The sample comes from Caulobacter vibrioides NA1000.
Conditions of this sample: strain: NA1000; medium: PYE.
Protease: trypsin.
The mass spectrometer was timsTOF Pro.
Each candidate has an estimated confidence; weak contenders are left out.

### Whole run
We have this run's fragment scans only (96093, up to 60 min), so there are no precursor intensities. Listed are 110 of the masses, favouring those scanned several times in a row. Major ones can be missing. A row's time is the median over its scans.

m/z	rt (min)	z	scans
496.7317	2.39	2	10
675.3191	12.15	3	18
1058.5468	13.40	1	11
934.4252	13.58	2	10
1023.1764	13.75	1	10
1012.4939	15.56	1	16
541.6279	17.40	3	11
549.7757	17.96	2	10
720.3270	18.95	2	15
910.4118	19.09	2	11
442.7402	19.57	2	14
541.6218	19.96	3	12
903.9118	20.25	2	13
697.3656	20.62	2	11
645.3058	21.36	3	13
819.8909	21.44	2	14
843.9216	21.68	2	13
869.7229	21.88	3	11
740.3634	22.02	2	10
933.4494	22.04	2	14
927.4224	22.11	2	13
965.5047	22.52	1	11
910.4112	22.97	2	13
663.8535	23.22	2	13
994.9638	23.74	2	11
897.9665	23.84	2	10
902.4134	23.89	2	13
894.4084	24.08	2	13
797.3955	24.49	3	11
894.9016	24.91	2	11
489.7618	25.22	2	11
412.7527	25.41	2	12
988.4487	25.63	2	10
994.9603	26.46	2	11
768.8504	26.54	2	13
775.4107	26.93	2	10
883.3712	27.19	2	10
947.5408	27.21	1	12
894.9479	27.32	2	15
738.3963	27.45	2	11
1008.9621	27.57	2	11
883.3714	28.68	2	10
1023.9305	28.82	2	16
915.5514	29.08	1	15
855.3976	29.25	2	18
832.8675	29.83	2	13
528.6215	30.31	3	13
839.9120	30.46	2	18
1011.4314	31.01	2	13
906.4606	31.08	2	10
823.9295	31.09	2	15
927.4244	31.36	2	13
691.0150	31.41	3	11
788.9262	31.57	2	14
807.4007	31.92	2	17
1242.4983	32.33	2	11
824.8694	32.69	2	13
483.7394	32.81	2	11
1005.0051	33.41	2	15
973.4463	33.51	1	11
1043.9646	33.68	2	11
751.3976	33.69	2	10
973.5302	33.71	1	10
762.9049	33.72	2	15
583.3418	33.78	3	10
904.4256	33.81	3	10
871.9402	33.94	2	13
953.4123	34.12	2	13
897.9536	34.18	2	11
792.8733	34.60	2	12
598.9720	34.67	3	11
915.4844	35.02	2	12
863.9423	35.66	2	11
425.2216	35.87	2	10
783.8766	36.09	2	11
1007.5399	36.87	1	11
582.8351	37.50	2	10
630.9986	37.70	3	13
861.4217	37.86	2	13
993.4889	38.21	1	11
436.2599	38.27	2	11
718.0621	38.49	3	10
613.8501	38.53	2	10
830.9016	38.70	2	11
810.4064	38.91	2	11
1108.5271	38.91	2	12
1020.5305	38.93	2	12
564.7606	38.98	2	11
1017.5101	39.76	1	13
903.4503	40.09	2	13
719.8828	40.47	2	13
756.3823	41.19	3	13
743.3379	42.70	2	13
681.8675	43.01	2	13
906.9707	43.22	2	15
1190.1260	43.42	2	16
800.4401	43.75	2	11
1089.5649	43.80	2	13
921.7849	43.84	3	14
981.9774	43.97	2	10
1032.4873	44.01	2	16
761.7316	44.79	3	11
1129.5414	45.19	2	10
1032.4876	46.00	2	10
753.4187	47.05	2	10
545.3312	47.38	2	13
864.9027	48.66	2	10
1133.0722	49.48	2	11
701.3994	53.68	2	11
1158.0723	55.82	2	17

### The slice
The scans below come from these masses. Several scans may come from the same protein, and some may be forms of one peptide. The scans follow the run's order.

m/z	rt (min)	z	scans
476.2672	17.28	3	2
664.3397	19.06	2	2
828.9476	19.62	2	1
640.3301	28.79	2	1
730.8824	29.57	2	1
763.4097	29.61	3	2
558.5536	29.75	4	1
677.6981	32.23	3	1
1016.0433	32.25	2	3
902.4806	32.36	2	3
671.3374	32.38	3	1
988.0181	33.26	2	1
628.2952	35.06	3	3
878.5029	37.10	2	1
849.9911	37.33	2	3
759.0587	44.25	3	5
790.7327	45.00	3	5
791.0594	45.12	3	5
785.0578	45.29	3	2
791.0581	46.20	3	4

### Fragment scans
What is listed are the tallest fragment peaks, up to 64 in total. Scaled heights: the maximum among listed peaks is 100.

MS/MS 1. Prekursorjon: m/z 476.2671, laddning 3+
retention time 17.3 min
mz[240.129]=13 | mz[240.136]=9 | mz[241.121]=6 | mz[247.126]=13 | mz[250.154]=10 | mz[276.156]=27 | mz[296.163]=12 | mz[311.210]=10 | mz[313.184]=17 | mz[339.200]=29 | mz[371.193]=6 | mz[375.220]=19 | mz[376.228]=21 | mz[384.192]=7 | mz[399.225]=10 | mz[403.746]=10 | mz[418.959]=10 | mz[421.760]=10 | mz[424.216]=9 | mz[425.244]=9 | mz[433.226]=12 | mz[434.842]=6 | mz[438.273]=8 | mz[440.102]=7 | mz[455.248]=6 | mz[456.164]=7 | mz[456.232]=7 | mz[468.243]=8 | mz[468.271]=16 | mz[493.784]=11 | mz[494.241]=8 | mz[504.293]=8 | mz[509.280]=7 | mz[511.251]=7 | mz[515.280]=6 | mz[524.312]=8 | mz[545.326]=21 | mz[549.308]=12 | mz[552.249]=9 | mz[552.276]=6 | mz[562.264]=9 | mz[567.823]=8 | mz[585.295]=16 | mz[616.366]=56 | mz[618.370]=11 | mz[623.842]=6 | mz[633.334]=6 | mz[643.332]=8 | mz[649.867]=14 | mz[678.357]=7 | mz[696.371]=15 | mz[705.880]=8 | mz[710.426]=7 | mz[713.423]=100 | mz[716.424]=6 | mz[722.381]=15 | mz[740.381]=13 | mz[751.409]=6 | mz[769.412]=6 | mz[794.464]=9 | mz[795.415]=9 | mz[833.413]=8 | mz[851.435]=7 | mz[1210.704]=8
Candidate: QALESGKPAAVVEK (0.99)
Source protein: Elongation factor Ts (tsf, B8GWS2)
Ions assigned:
mz,ion
276.156,y2
296.163,b3-NH3
313.184,b3
339.200,PAAV internal
375.220,y3
399.225,AVVE internal
424.216,b4-H2O
433.226,b9-NH3²⁺
438.273,PAAVV internal
468.243,b10-H2O²⁺
511.251,b5-H2O
545.326,y5
616.366,y6
649.867,y13²⁺
696.371,b7-H2O
713.423,y7

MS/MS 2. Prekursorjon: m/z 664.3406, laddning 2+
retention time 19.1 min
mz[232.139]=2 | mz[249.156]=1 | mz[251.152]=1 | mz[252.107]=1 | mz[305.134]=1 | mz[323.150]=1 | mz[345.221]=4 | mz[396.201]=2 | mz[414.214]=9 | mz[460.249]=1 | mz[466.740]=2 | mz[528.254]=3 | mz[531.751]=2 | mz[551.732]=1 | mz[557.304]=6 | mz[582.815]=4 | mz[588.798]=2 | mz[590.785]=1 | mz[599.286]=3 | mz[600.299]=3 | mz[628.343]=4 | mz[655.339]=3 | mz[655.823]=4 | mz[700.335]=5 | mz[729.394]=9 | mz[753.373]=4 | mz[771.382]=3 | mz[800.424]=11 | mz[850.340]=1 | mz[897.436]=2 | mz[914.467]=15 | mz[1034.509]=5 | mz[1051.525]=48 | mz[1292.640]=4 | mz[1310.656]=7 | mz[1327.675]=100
Candidate: YIHNATAPDLGR (0.99)
Source protein: Elongation factor Ts (tsf, B8GWS2)
Ions assigned:
mz,ion
232.139,y2
249.156,a2
251.152,IH internal
252.107,HN internal
345.221,y3
396.201,b3-H2O
414.214,b3
460.249,y4
528.254,b4
557.304,y5
582.815,y11²⁺
599.286,b5
628.343,y6
655.339,parent-H2O²⁺
655.823,parent-NH3²⁺
700.335,b6
729.394,y7
753.373,b7-H2O
771.382,b7
800.424,y8
897.436,y9-NH3
914.467,y9
1034.509,y10-NH3
1051.525,y10
1327.675,parent

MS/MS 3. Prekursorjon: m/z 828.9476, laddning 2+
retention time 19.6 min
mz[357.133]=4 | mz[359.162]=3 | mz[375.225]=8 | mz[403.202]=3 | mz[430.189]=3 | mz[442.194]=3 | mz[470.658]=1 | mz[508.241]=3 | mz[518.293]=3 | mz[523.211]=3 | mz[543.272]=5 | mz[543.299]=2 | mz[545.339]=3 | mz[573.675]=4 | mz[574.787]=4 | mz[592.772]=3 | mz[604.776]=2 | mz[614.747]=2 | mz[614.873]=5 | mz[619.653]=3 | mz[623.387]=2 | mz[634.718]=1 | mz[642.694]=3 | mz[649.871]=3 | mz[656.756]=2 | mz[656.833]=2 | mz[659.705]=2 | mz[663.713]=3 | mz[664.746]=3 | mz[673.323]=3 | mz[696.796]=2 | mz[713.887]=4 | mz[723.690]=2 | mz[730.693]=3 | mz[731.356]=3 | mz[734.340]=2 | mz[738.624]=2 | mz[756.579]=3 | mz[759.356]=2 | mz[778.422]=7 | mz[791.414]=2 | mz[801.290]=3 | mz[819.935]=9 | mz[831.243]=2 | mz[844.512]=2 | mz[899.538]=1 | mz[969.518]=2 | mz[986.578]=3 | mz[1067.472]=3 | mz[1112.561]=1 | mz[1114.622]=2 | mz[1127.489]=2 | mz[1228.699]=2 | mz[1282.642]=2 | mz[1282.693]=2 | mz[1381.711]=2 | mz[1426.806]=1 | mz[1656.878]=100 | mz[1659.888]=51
Relative to scan 1, the neutral mass is about 230.10 Da heavier. The peaks in common include scan 1's y3, y5 and y13²⁺. Shifted by that mass: scan 1's b3 to 543.272 (b5 here).
Candidate: TEQALESGKPAAVVEK (0.99)
Source protein: Elongation factor Ts (tsf, B8GWS2)
Ions assigned:
mz,ion
359.162,b3
375.225,y3
430.189,b4
543.272,b5
545.339,y5
649.871,y13²⁺
713.887,y14²⁺
731.356,a7
759.356,b7
778.422,y15²⁺
819.935,parent-H2O²⁺
1112.561,b11
1114.622,y11
1282.642,b13
1381.711,b14
1426.806,y14
1656.878,parent

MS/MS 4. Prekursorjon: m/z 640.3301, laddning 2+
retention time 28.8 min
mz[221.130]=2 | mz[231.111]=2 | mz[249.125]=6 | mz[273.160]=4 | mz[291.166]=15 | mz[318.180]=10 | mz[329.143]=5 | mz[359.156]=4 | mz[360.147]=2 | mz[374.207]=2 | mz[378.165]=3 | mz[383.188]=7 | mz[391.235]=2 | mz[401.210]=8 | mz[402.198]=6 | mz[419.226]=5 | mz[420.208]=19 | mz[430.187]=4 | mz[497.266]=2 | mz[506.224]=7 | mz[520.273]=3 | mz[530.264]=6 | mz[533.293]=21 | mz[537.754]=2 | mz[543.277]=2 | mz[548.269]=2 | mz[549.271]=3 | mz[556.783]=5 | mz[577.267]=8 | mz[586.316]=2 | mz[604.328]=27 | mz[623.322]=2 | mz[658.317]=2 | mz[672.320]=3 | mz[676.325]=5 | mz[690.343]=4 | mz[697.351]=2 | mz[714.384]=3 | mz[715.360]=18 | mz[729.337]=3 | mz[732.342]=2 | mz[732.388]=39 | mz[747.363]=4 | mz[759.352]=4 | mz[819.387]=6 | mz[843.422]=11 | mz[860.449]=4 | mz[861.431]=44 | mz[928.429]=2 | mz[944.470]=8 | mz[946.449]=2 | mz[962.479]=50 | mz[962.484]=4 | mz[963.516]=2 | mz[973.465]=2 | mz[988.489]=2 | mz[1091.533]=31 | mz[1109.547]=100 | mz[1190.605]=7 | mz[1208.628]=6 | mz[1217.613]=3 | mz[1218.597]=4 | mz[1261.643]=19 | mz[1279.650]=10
Candidate: AVFTEQALESGK (0.99)
Source protein: Elongation factor Ts (tsf, B8GWS2)
Ions assigned:
mz,ion
273.160,y3-H2O
291.166,y3
318.180,b3
329.143,EQA internal
359.156,TEQ internal
378.165,FTE internal
391.235,a4
402.198,y4-H2O
419.226,b4
420.208,y4
506.224,FTEQ internal
520.273,a5
530.264,b5-H2O
533.293,y5
548.269,b5
586.316,y6-H2O
604.328,y6
658.317,b6-H2O
676.325,b6
714.384,y7-H2O
715.360,y7-NH3
732.388,y7
747.363,b7
843.422,b8-NH3
860.449,b8
861.431,y8
944.470,y9-H2O
962.479,y9
1091.533,y10-H2O
1109.547,y10
1190.605,y11-H2O
1208.628,y11
1279.650,parent

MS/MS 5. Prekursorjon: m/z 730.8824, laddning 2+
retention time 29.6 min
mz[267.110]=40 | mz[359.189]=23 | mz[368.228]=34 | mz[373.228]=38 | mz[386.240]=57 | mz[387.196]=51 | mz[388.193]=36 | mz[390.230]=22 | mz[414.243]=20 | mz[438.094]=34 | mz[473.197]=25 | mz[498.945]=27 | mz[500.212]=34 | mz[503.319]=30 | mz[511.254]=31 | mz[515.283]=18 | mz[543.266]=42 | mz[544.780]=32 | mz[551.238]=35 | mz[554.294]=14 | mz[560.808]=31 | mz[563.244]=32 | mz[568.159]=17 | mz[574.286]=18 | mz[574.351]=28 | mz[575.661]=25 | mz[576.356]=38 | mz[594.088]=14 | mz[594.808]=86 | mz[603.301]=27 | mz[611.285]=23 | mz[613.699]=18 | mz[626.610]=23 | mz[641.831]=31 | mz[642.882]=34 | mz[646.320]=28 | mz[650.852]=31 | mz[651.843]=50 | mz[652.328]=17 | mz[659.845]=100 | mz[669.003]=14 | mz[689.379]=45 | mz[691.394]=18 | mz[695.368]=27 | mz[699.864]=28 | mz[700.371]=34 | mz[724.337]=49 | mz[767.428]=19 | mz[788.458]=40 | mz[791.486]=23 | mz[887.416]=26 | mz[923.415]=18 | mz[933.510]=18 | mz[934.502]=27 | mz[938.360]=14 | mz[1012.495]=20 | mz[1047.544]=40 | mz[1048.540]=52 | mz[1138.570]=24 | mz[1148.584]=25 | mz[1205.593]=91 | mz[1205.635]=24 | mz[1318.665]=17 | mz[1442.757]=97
Candidate: AALGTDGSVDAITAAK (0.99)
Source protein: Elongation factor Ts (tsf, B8GWS2)
Ions assigned:
mz,ion
390.230,y4
503.319,y5
511.254,b6-H2O
574.351,y6
603.301,y13²⁺
650.852,y14-H2O²⁺
659.845,y14²⁺
689.379,y7
695.368,y15²⁺
788.458,y8
887.416,b10
1047.544,y11
1048.540,y11 M+1
1148.584,y12
1205.593,y13
1318.665,y14

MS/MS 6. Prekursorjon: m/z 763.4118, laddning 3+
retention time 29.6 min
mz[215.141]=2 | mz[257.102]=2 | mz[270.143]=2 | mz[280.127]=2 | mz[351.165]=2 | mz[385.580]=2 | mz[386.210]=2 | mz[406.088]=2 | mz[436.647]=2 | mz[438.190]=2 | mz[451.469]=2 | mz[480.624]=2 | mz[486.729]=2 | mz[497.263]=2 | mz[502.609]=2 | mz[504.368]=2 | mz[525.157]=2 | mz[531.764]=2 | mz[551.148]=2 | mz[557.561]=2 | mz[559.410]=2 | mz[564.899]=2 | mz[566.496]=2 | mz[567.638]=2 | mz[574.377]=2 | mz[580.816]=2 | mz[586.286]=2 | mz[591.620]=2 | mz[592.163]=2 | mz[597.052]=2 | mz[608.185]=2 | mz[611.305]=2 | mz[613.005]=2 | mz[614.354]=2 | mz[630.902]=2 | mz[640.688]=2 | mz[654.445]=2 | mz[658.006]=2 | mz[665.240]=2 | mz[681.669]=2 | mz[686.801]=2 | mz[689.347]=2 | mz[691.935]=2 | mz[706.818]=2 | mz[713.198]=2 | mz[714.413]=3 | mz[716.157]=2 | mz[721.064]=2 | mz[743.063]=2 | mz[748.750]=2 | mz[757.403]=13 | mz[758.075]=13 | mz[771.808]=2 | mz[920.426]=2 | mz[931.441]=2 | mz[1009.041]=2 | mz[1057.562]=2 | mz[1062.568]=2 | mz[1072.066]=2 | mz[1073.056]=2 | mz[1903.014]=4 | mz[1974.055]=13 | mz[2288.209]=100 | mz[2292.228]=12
Candidate: unassigned

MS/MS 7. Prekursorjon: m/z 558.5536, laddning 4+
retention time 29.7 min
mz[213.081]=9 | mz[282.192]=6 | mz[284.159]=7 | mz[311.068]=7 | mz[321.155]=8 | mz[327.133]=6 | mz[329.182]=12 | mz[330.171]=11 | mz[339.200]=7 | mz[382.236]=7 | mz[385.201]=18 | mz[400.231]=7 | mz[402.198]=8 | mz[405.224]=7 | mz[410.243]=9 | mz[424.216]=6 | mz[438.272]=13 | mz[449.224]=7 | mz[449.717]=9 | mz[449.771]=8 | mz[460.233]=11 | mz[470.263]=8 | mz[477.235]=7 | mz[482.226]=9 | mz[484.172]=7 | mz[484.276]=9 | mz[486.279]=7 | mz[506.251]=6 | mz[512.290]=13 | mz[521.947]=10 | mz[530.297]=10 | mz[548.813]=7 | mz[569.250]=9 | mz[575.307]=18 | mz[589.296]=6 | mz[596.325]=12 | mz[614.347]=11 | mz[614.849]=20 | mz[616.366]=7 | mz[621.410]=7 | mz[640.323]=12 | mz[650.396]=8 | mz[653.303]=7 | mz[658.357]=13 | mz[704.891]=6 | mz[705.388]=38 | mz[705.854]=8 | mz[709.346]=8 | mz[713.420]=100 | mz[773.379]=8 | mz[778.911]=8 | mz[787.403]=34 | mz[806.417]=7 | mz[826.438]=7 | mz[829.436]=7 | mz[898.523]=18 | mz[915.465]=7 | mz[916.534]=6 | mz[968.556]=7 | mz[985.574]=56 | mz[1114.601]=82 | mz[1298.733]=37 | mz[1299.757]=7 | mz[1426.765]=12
Candidate: EKAVFTEQALESGKPAAVVEK (0.99)
Source protein: Elongation factor Ts (tsf, B8GWS2)
Ions assigned:
mz,ion
329.182,b3
330.171,b6-NH3²⁺
339.200,PAAV internal
402.198,ESGK internal
410.243,b4-H2O
438.272,PAAVV internal
449.771,y9²⁺
477.235,VFTE internal
484.276,y10-H2O²⁺
548.813,y11-H2O²⁺
575.307,b5
614.347,y12²⁺
616.366,y6
658.357,b6-H2O
704.891,y14-H2O²⁺
705.388,y14-NH3²⁺
713.420,y7
787.403,b7-H2O
898.523,y9
915.465,b8-H2O
968.556,y10-NH3
985.574,y10
1114.601,y11
1298.733,y13
1426.765,y14

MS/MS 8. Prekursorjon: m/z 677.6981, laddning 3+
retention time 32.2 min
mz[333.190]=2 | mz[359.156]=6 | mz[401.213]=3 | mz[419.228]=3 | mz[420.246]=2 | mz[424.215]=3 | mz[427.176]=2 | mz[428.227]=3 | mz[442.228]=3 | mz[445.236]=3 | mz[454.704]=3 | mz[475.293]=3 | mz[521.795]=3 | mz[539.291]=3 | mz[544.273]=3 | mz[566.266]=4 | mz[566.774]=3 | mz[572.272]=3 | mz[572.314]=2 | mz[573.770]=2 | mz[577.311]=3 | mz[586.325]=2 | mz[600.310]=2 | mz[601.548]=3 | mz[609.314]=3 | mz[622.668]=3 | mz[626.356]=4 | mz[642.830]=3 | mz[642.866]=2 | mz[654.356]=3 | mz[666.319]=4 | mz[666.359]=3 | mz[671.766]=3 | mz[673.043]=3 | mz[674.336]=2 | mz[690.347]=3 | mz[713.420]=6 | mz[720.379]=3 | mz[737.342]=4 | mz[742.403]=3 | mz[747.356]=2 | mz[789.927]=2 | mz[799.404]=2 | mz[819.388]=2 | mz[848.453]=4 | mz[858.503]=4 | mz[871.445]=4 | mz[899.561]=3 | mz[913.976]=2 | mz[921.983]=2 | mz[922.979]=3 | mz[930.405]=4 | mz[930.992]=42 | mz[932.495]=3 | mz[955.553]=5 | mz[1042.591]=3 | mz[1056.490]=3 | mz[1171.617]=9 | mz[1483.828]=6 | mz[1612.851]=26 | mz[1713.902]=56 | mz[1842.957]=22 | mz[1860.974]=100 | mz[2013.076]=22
Compared with scan 4, this peptide measures about 751.43 Da heavier. Shared peaks include that scan's b4 and b7. Moved by the same mass: scan 4's y3 to 1042.591 (y10 here), y4 to 1171.617 (y11 here), y7 to 1483.828 (y14 here), y8 to 1612.851 (y15 here), y9 to 1713.902 (y16 here).
Candidate: AVFTEQALESGK(cam)PAAVVEK (0.75) or another sequence or form (0.25)
Source protein: Elongation factor Ts (tsf, B8GWS2), if the peptide is right
Ions assigned:
mz,ion
359.156,TEQ internal
401.213,b4-H2O
419.228,b4
442.228,EQAL internal
521.795,y10²⁺
577.311,y11-H2O²⁺
586.325,y11²⁺
642.866,y12²⁺
713.420,y7
742.403,y14²⁺
747.356,b7
848.453,y16-H2O²⁺
921.983,y17-H2O²⁺
930.992,y17²⁺
955.553,y9
1042.591,y10
1171.617,y11
1483.828,y14
1612.851,y15
1713.902,y16
1842.957,y17-H2O
1860.974,y17

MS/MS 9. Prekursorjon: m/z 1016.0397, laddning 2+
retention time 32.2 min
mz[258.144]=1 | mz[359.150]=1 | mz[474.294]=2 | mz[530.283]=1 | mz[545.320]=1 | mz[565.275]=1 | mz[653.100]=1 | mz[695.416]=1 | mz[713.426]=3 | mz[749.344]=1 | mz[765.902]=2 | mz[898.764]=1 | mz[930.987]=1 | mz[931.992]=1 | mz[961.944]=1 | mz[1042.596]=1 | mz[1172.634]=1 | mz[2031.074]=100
Candidate: AVFTEQALESGK(cam)PAAVVEK (0.40) or another sequence or form (0.60)
Source protein: Elongation factor Ts (tsf, B8GWS2), if the peptide is right
Ions assigned:
mz,ion
258.144,y2-H2O
474.294,y4
545.320,y5
695.416,y7-H2O
713.426,y7
930.987,y17²⁺
1042.596,y10
2031.074,parent

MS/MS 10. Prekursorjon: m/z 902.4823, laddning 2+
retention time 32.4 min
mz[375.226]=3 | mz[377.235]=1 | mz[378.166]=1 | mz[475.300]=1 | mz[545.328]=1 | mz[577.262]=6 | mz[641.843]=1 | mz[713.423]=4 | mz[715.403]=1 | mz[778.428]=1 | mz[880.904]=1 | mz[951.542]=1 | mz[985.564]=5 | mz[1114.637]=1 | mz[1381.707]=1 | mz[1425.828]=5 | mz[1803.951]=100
Against scan 3, this peptide measures about 147.07 Da heavier. The peaks in common include scan 3's y3, y5 and y15²⁺. Shifted by that mass: that scan's b4 to 577.262 (b5 here).
Candidate: FTEQALESGKPAAVVEK (0.90)
Source protein: Elongation factor Ts (tsf, B8GWS2)
Ions assigned:
mz,ion
375.226,y3
378.166,b3
545.328,y5
577.262,b5
713.423,y7
778.428,y15²⁺
985.564,y10
1803.951,parent

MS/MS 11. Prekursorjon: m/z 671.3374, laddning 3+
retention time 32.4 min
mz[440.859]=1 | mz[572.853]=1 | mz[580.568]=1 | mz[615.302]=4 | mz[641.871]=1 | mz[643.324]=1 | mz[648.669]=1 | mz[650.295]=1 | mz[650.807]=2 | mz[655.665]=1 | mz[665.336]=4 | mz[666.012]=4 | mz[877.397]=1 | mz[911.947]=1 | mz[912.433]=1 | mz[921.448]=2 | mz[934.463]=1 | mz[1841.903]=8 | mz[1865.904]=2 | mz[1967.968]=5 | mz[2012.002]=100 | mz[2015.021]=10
Candidate: no confident match

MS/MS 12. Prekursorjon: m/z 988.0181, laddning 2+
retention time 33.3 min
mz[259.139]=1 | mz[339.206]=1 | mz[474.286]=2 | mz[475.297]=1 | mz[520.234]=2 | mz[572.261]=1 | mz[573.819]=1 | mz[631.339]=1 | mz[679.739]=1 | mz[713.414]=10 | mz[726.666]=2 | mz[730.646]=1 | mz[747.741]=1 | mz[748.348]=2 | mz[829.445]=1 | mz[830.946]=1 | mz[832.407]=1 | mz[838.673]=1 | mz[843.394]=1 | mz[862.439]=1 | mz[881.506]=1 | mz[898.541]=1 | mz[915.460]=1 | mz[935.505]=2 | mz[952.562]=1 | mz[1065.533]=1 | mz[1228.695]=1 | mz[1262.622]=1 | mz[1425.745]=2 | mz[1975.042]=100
Candidate: AVFTEQ(deam)ALESGKPAAVVEK (0.75) or another sequence or form (0.25)
Source protein: Elongation factor Ts (tsf, B8GWS2), if the peptide is right
Ions assigned:
mz,ion
474.286,y4
713.414,y7
748.348,b7
829.445,y16²⁺
881.506,y9-NH3
898.541,y9
1262.622,b12
1975.042,parent

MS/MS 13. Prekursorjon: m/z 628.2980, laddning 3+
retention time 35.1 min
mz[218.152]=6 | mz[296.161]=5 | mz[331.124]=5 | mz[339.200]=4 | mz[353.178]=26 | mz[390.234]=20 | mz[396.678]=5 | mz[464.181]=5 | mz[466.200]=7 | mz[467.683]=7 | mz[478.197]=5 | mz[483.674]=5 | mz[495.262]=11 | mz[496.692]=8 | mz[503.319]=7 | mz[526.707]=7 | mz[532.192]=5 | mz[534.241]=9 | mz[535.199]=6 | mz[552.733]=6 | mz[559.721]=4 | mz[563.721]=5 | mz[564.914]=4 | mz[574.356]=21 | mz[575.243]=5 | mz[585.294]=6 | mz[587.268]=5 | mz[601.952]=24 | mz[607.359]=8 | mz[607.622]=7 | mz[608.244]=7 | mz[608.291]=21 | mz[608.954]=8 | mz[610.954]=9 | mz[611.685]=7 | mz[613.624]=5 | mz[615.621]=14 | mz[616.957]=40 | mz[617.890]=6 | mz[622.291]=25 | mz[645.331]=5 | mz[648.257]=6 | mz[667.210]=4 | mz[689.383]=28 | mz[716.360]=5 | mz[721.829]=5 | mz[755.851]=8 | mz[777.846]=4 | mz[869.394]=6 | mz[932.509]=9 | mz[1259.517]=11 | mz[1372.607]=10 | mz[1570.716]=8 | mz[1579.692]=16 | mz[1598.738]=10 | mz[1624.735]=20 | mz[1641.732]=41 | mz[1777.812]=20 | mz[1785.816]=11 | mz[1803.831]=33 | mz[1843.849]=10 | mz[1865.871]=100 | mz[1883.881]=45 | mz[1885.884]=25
Candidate: QIAGAALGTDGSVDAITAAK + an iron(III) ion in place of three protons (+52.911 Da) (site open) (0.40) or another sequence or form (0.60)
Source protein: Elongation factor Ts (tsf, B8GWS2), if the peptide is right
Ions assigned:
mz,ion
218.152,y2
296.161,b3-NH3
353.178,b4-NH3
390.234,y4
495.262,b6-NH3
503.319,y5
574.356,y6
607.359,b7-H2O
622.291,parent-H2O³⁺
689.383,y7
721.829,y15²⁺
869.394,y19-NH3²⁺
932.509,y10
1570.716,y17
1641.732,y18

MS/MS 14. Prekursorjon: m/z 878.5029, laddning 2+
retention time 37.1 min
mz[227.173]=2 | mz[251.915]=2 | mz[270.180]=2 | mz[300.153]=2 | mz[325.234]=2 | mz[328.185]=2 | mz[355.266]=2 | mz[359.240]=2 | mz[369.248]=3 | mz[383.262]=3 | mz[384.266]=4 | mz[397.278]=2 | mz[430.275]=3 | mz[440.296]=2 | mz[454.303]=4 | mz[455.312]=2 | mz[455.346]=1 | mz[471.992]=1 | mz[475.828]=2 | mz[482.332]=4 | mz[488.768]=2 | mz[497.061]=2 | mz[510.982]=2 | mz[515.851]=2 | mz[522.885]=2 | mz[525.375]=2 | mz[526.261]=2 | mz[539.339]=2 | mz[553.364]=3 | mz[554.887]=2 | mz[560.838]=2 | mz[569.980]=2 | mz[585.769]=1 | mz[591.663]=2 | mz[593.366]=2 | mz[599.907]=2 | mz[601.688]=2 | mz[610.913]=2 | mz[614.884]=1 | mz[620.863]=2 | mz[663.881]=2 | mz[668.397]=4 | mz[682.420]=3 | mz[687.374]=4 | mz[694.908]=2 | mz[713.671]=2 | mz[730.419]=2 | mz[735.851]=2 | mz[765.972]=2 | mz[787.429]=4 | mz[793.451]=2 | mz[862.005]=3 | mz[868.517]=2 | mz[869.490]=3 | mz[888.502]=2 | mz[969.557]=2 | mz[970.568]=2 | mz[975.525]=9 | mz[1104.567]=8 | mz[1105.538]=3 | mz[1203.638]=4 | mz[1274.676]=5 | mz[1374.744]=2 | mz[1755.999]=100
Candidate: IGVLVAVESTGDK(cam)AALR (0.70) or another sequence or form (0.30)
Source protein: Elongation factor Ts (tsf, B8GWS2), if the peptide is right
Ions assigned:
mz,ion
270.180,b3
300.153,AVE internal
359.240,y3
369.248,GVLV internal
383.262,b4
430.275,y4
482.332,b5
525.375,a6
553.364,b6
687.374,y13²⁺
730.419,y6
787.429,y7
793.451,y15²⁺
868.517,b9
869.490,parent-H2O²⁺
888.502,y8
969.557,b10
970.568,b10 M+1
975.525,y9
1104.567,y10
1203.638,y11
1274.676,y12
1755.999,parent

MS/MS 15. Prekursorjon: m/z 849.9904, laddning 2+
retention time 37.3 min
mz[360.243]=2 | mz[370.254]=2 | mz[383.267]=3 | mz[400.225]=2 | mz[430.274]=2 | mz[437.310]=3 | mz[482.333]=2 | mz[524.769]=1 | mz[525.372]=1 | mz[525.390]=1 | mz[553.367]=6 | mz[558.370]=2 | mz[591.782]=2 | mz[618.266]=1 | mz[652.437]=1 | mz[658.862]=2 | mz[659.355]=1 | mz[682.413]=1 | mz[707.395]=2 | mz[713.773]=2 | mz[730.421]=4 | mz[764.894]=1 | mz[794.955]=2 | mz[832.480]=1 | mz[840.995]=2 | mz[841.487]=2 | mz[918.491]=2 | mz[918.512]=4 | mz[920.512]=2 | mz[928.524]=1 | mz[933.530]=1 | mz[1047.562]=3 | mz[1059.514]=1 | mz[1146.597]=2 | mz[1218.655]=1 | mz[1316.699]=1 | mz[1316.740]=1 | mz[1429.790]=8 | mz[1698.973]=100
Candidate: IGVLVAVESTGDKAALR (0.99)
Source protein: Elongation factor Ts (tsf, B8GWS2)
Ions assigned:
mz,ion
383.267,b4
430.274,y4
482.333,b5
525.372,a6
553.367,b6
558.370,y5
652.437,b7
658.862,y13²⁺
730.421,y7
840.995,parent-H2O²⁺
841.487,parent-NH3²⁺
918.491,y9
1047.562,y10
1146.597,y11
1316.699,y13
1429.790,y14
1698.973,parent

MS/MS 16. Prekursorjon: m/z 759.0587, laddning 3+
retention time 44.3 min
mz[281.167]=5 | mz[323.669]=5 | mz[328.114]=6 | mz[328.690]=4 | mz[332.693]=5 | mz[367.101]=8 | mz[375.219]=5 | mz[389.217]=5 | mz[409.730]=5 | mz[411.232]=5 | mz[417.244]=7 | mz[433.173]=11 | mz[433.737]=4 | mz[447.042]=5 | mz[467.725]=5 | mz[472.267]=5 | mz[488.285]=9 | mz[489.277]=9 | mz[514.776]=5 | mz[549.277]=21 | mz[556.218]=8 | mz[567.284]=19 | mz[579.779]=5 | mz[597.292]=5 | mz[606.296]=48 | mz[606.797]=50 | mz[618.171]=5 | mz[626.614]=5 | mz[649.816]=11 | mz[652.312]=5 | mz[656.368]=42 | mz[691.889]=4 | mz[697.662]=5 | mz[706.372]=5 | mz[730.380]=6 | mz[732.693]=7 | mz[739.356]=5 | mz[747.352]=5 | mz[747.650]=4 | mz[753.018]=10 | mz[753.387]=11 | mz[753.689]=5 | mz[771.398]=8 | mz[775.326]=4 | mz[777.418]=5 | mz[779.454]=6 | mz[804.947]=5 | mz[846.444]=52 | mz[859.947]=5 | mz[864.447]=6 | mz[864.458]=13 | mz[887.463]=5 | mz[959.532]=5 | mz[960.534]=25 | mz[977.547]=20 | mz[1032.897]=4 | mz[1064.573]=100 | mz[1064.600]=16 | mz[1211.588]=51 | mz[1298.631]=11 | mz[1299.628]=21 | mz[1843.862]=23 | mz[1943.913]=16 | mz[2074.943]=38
Candidate: HVAATSPLSLSPDDLDPAAIER (0.90)
Source protein: Elongation factor Ts (tsf, B8GWS2)
Ions assigned:
mz,ion
323.669,b7-H2O²⁺
328.114,PDD internal
328.690,y6²⁺
389.217,b8²⁺
417.244,y3
433.737,y8-H2O²⁺
488.285,y4
489.277,b10²⁺
549.277,b6-H2O
567.284,b6
597.292,y11-H2O²⁺
606.296,y11²⁺
606.797,y11²⁺ M+1
649.816,y12²⁺
656.368,y6
753.387,parent-NH3³⁺
771.398,y7
777.418,b8
846.444,b9-H2O
864.458,b9
959.532,b10-H2O
977.547,b10
1064.573,b11
1211.588,y11
1298.631,y12

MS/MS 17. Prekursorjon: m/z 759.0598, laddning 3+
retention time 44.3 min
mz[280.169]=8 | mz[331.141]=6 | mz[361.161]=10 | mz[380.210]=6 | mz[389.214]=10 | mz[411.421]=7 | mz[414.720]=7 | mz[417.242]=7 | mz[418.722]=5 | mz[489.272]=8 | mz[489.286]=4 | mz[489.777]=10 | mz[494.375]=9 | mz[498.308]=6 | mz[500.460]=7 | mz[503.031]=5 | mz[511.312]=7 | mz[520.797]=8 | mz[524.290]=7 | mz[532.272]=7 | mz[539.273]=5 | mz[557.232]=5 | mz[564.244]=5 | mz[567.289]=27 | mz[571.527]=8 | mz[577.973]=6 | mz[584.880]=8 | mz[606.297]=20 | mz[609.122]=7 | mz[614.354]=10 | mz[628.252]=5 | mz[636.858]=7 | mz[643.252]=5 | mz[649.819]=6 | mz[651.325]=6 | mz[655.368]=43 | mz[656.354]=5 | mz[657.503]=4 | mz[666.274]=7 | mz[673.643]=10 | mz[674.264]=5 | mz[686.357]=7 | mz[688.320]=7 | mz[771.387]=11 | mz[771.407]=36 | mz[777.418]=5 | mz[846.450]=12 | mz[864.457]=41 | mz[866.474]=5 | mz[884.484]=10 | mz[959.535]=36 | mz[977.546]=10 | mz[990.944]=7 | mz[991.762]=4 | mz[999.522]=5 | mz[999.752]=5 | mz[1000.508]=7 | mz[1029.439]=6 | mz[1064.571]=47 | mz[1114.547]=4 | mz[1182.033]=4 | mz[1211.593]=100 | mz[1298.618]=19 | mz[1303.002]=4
The same precursor as scan 16 and at about the same time. Recurring here: scan 16's b10²⁺, b11, y3, y7, y11, y11²⁺, y12 and y12²⁺.
Candidate: HVAATSPLSLSPDDLDPAAIER (0.99)
Source protein: Elongation factor Ts (tsf, B8GWS2)
Ions assigned:
mz,ion
280.169,y5²⁺
380.210,b8-H2O²⁺
389.214,b8²⁺
417.242,y3
489.272,b10²⁺
567.289,b6
606.297,y11²⁺
649.819,y12²⁺
771.407,y7
777.418,b8
846.450,b9-H2O
864.457,b9
866.474,y8-H2O
884.484,y8
959.535,b10-H2O
977.546,b10
999.522,y9
1064.571,b11
1114.547,y10
1211.593,y11
1298.618,y12

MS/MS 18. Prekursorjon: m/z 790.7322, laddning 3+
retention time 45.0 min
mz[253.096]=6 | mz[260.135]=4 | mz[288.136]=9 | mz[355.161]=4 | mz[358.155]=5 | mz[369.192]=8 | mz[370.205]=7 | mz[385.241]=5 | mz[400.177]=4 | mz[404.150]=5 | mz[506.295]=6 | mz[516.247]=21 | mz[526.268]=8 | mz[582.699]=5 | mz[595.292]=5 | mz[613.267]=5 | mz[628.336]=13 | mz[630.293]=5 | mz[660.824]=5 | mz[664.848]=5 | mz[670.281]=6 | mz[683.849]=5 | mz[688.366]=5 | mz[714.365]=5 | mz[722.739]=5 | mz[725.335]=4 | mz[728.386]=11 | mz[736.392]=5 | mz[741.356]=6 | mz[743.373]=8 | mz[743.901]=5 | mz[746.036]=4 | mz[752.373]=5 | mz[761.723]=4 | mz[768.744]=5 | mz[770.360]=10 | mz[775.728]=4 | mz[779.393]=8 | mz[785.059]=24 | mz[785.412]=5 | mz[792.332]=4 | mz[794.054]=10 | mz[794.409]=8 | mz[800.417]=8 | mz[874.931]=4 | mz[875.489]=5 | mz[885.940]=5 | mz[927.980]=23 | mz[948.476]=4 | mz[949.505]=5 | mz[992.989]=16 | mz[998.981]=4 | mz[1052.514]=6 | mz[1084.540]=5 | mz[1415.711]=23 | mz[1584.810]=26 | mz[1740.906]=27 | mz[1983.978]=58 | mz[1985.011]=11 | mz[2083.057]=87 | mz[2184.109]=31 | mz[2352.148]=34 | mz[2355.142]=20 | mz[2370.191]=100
Candidate: WTVENGVVASYIHNATAPDLGR (0.90)
Source protein: Elongation factor Ts (tsf, B8GWS2)
Ions assigned:
mz,ion
260.135,a2
288.136,b2
369.192,b3-H2O
516.247,b4
526.268,y10²⁺
613.267,b5-NH3
628.336,y6
630.293,b5
670.281,b6-NH3
743.373,y14²⁺
785.059,parent-NH3³⁺
800.417,y8
927.980,y18²⁺
1584.810,y15
1740.906,y17
1983.978,y19
2083.057,y20
2184.109,y21
2370.191,parent

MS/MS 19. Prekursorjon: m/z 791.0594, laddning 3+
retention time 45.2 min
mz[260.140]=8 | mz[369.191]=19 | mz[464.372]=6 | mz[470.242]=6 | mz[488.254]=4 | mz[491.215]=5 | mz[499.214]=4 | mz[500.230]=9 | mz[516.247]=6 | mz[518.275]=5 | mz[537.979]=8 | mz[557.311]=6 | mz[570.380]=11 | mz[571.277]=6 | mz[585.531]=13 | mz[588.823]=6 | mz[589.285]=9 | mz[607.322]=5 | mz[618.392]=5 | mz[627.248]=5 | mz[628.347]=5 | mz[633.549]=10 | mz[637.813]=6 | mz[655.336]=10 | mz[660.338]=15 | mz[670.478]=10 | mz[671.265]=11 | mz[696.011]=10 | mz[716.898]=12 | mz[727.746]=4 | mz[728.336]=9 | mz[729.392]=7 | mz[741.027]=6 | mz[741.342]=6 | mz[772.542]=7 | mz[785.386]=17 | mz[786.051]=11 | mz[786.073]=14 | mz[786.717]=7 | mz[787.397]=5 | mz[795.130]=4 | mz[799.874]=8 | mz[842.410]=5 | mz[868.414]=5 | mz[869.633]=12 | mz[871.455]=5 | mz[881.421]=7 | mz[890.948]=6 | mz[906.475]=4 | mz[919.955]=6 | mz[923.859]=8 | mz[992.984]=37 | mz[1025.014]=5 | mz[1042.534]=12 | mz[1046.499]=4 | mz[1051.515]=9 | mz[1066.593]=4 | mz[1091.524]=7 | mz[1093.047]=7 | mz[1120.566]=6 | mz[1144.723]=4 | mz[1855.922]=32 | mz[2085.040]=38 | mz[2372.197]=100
Compared with scan 2, the neutral mass is about 1043.49 Da heavier. The peaks in common include scan 2's y5, y6, y7 and y10.
Candidate: WTVEN(deam)GVVASYIHNATAPDLGR (0.60) or WTVENGVVASYIHN(deam)ATAPDLGR (0.20) or another sequence or form (0.20)
Localization is not certain.
Source protein: Elongation factor Ts (tsf, B8GWS2), if the peptide is right
Ions assigned (top candidate):
mz,ion
260.140,a2
369.191,b3-H2O
488.254,a4
516.247,b4
557.311,y5
628.347,y6
655.336,y12-H2O²⁺
671.265,b6-NH3
729.392,y7
785.386,parent-NH3³⁺
868.414,b8-H2O
919.955,y18-NH3²⁺
992.984,y19²⁺
1042.534,y20²⁺
1051.515,y10
1093.047,y21²⁺
1855.922,y18

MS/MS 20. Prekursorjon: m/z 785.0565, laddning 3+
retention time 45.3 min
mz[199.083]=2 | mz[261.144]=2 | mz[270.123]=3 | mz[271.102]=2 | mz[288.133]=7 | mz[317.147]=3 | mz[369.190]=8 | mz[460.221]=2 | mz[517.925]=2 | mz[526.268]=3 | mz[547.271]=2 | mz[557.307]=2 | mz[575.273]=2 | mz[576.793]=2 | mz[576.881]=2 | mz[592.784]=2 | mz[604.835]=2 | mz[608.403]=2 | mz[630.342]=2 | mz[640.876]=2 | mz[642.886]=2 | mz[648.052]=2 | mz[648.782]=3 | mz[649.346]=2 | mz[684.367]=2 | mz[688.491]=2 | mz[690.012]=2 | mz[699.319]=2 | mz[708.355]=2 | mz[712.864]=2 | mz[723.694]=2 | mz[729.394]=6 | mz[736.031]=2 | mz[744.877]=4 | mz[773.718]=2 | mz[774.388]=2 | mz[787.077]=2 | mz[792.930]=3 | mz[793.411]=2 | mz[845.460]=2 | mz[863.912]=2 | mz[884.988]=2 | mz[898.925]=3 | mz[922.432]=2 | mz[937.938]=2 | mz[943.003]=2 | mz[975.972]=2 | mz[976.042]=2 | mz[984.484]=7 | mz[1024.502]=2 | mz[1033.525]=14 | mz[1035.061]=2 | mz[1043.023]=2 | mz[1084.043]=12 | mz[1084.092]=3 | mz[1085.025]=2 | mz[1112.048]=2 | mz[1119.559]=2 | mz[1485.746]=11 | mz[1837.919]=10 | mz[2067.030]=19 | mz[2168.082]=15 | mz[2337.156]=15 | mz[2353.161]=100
Candidate: WTVEN(-nh3)GVVASYIHNATAPDLGR (0.35) or another sequence or form (0.65)
Source protein: Elongation factor Ts (tsf, B8GWS2), if the peptide is right
Ions assigned:
mz,ion
270.123,b2-H2O
288.133,b2
369.190,b3-H2O
526.268,y10²⁺
557.307,y5
729.394,y7
898.925,b17²⁺
922.432,b9-NH3
1024.502,y20-H2O²⁺
1033.525,y20²⁺
1084.043,y21²⁺
1485.746,y14
1837.919,y18
2353.161,parent

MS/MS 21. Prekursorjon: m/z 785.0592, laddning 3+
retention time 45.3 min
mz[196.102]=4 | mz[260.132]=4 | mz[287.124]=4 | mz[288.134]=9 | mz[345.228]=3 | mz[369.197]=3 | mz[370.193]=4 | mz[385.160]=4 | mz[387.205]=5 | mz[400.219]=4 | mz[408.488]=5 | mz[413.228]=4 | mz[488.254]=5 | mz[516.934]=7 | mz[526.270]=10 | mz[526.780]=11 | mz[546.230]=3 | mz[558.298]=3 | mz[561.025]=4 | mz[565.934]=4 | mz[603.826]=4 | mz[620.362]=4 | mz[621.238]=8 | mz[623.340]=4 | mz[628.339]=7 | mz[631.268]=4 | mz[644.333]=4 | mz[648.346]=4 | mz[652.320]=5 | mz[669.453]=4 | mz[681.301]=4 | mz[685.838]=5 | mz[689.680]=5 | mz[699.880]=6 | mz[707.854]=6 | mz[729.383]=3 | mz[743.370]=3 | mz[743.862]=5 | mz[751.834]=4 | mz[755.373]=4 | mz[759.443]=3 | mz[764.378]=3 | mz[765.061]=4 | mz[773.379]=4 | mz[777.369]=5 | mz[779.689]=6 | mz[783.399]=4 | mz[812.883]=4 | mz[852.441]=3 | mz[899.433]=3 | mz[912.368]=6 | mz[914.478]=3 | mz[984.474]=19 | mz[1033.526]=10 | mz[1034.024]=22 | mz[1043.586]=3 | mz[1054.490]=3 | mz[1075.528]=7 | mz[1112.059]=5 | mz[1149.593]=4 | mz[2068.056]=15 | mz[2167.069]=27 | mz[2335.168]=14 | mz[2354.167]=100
Compared with scan 18, this peptide measures about 17.02 Da lighter. Shared peaks include scan 18's b2, y6, y10²⁺ and y14²⁺. Moved by the same mass: scan 18's y21 to 2167.069.
Candidate: WTVEN(-nh3)GVVASYIHNATAPDLGR (0.70) or another sequence or form (0.30)
Source protein: Elongation factor Ts (tsf, B8GWS2), if the peptide is right
Ions assigned:
mz,ion
288.134,b2
345.228,y3
369.197,b3-H2O
387.205,b3
526.270,y10²⁺
628.339,y6
707.854,y13²⁺
729.383,y7
743.370,y14²⁺
777.369,b14²⁺
783.399,y8-NH3
812.883,b15²⁺
914.478,y9
1033.526,y20²⁺
1034.024,y20²⁺ M+1
1075.528,y21-NH3²⁺
2167.069,y21

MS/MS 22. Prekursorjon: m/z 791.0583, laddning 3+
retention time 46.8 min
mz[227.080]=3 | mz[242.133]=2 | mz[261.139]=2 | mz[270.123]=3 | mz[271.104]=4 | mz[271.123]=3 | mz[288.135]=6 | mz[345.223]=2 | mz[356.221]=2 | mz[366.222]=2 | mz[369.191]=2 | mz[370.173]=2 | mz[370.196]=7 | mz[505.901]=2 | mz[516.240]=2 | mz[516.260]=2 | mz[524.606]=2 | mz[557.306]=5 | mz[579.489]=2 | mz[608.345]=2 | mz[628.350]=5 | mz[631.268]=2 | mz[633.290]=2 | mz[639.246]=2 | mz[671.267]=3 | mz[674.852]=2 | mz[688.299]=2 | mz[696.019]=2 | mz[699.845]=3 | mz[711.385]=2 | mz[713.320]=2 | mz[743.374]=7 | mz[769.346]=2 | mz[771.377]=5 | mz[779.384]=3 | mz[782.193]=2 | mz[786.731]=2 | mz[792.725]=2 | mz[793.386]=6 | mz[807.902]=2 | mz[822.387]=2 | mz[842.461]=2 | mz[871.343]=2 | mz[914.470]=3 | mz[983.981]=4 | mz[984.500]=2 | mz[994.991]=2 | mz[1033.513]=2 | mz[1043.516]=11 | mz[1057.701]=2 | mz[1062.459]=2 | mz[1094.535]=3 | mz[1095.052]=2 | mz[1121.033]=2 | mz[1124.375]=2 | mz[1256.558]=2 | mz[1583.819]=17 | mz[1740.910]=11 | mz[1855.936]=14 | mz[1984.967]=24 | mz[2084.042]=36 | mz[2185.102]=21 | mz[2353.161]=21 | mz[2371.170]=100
Against scan 18, this peptide measures about 0.98 Da heavier. Shared peaks include that scan's b2, b4, y6, y14²⁺ and y17. Moved by the same mass: that scan's b5 to 631.268, y19 to 1984.967, y20 to 2084.042, y21 to 2185.102.
Candidate: WTVEN(deam)GVVASYIHNATAPDLGR (0.99)
Source protein: Elongation factor Ts (tsf, B8GWS2)
Ions assigned:
mz,ion
270.123,b2-H2O
288.135,b2
345.223,y3
369.191,b3-H2O
516.240,b4
557.306,y5
628.350,y6
631.268,b5
671.267,b6-NH3
688.299,b6
711.385,y7-H2O
743.374,y14²⁺
769.346,b7-H2O
842.461,y16²⁺
914.470,y9
983.981,y19-H2O²⁺
1033.513,y10-H2O
1740.910,y17
1855.936,y18
1984.967,y19
2084.042,y20
2185.102,y21
2371.170,parent

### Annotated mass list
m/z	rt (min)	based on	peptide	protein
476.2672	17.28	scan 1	QALESGKPAAVVEK	tsf
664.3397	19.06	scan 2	YIHNATAPDLGR	tsf
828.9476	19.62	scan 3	TEQALESGKPAAVVEK	tsf
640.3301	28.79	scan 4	AVFTEQALESGK	tsf
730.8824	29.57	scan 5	AALGTDGSVDAITAAK	tsf
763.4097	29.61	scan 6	unknown	-
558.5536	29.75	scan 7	EKAVFTEQALESGKPAAVVEK	tsf
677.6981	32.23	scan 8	AVFTEQALESGK(cam)PAAVVEK (uncertain)	tsf, if the peptide is right
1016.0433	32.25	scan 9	AVFTEQALESGK(cam)PAAVVEK (only a guess)	tsf, if the peptide is right
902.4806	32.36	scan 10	FTEQALESGKPAAVVEK	tsf
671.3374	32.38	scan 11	unknown	-
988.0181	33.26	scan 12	AVFTEQ(deam)ALESGKPAAVVEK (uncertain)	tsf, if the peptide is right
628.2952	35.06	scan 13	QIAGAALGTDGSVDAITAAK and an iron(III) ion in place of three protons (+52.911 Da), position not fixed by the fragments (only a guess)	tsf, if the peptide is right
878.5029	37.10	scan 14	IGVLVAVESTGDK(cam)AALR (uncertain)	tsf, if the peptide is right
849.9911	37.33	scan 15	IGVLVAVESTGDKAALR	tsf
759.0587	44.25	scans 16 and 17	HVAATSPLSLSPDDLDPAAIER	tsf
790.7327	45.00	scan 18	WTVENGVVASYIHNATAPDLGR	tsf
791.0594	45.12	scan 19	WTVEN(deam)GVVASYIHNATAPDLGR (uncertain)	tsf, if the peptide is right
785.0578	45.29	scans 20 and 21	WTVEN(-nh3)GVVASYIHNATAPDLGR (uncertain)	tsf, if the peptide is right
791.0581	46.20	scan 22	WTVEN(deam)GVVASYIHNATAPDLGR	tsf

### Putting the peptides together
- Scans 1, 2, 3, 4, 5, 7, 10, 15, 16, 17, 18 and 22: 10 peptides of Elongation factor Ts (tsf, B8GWS2). These scans cover residues 103-118, 148-186 and 195-237 of its 312 residues. Scans 8, 9, 12, 13, 14, 19, 20 and 21 may belong here too.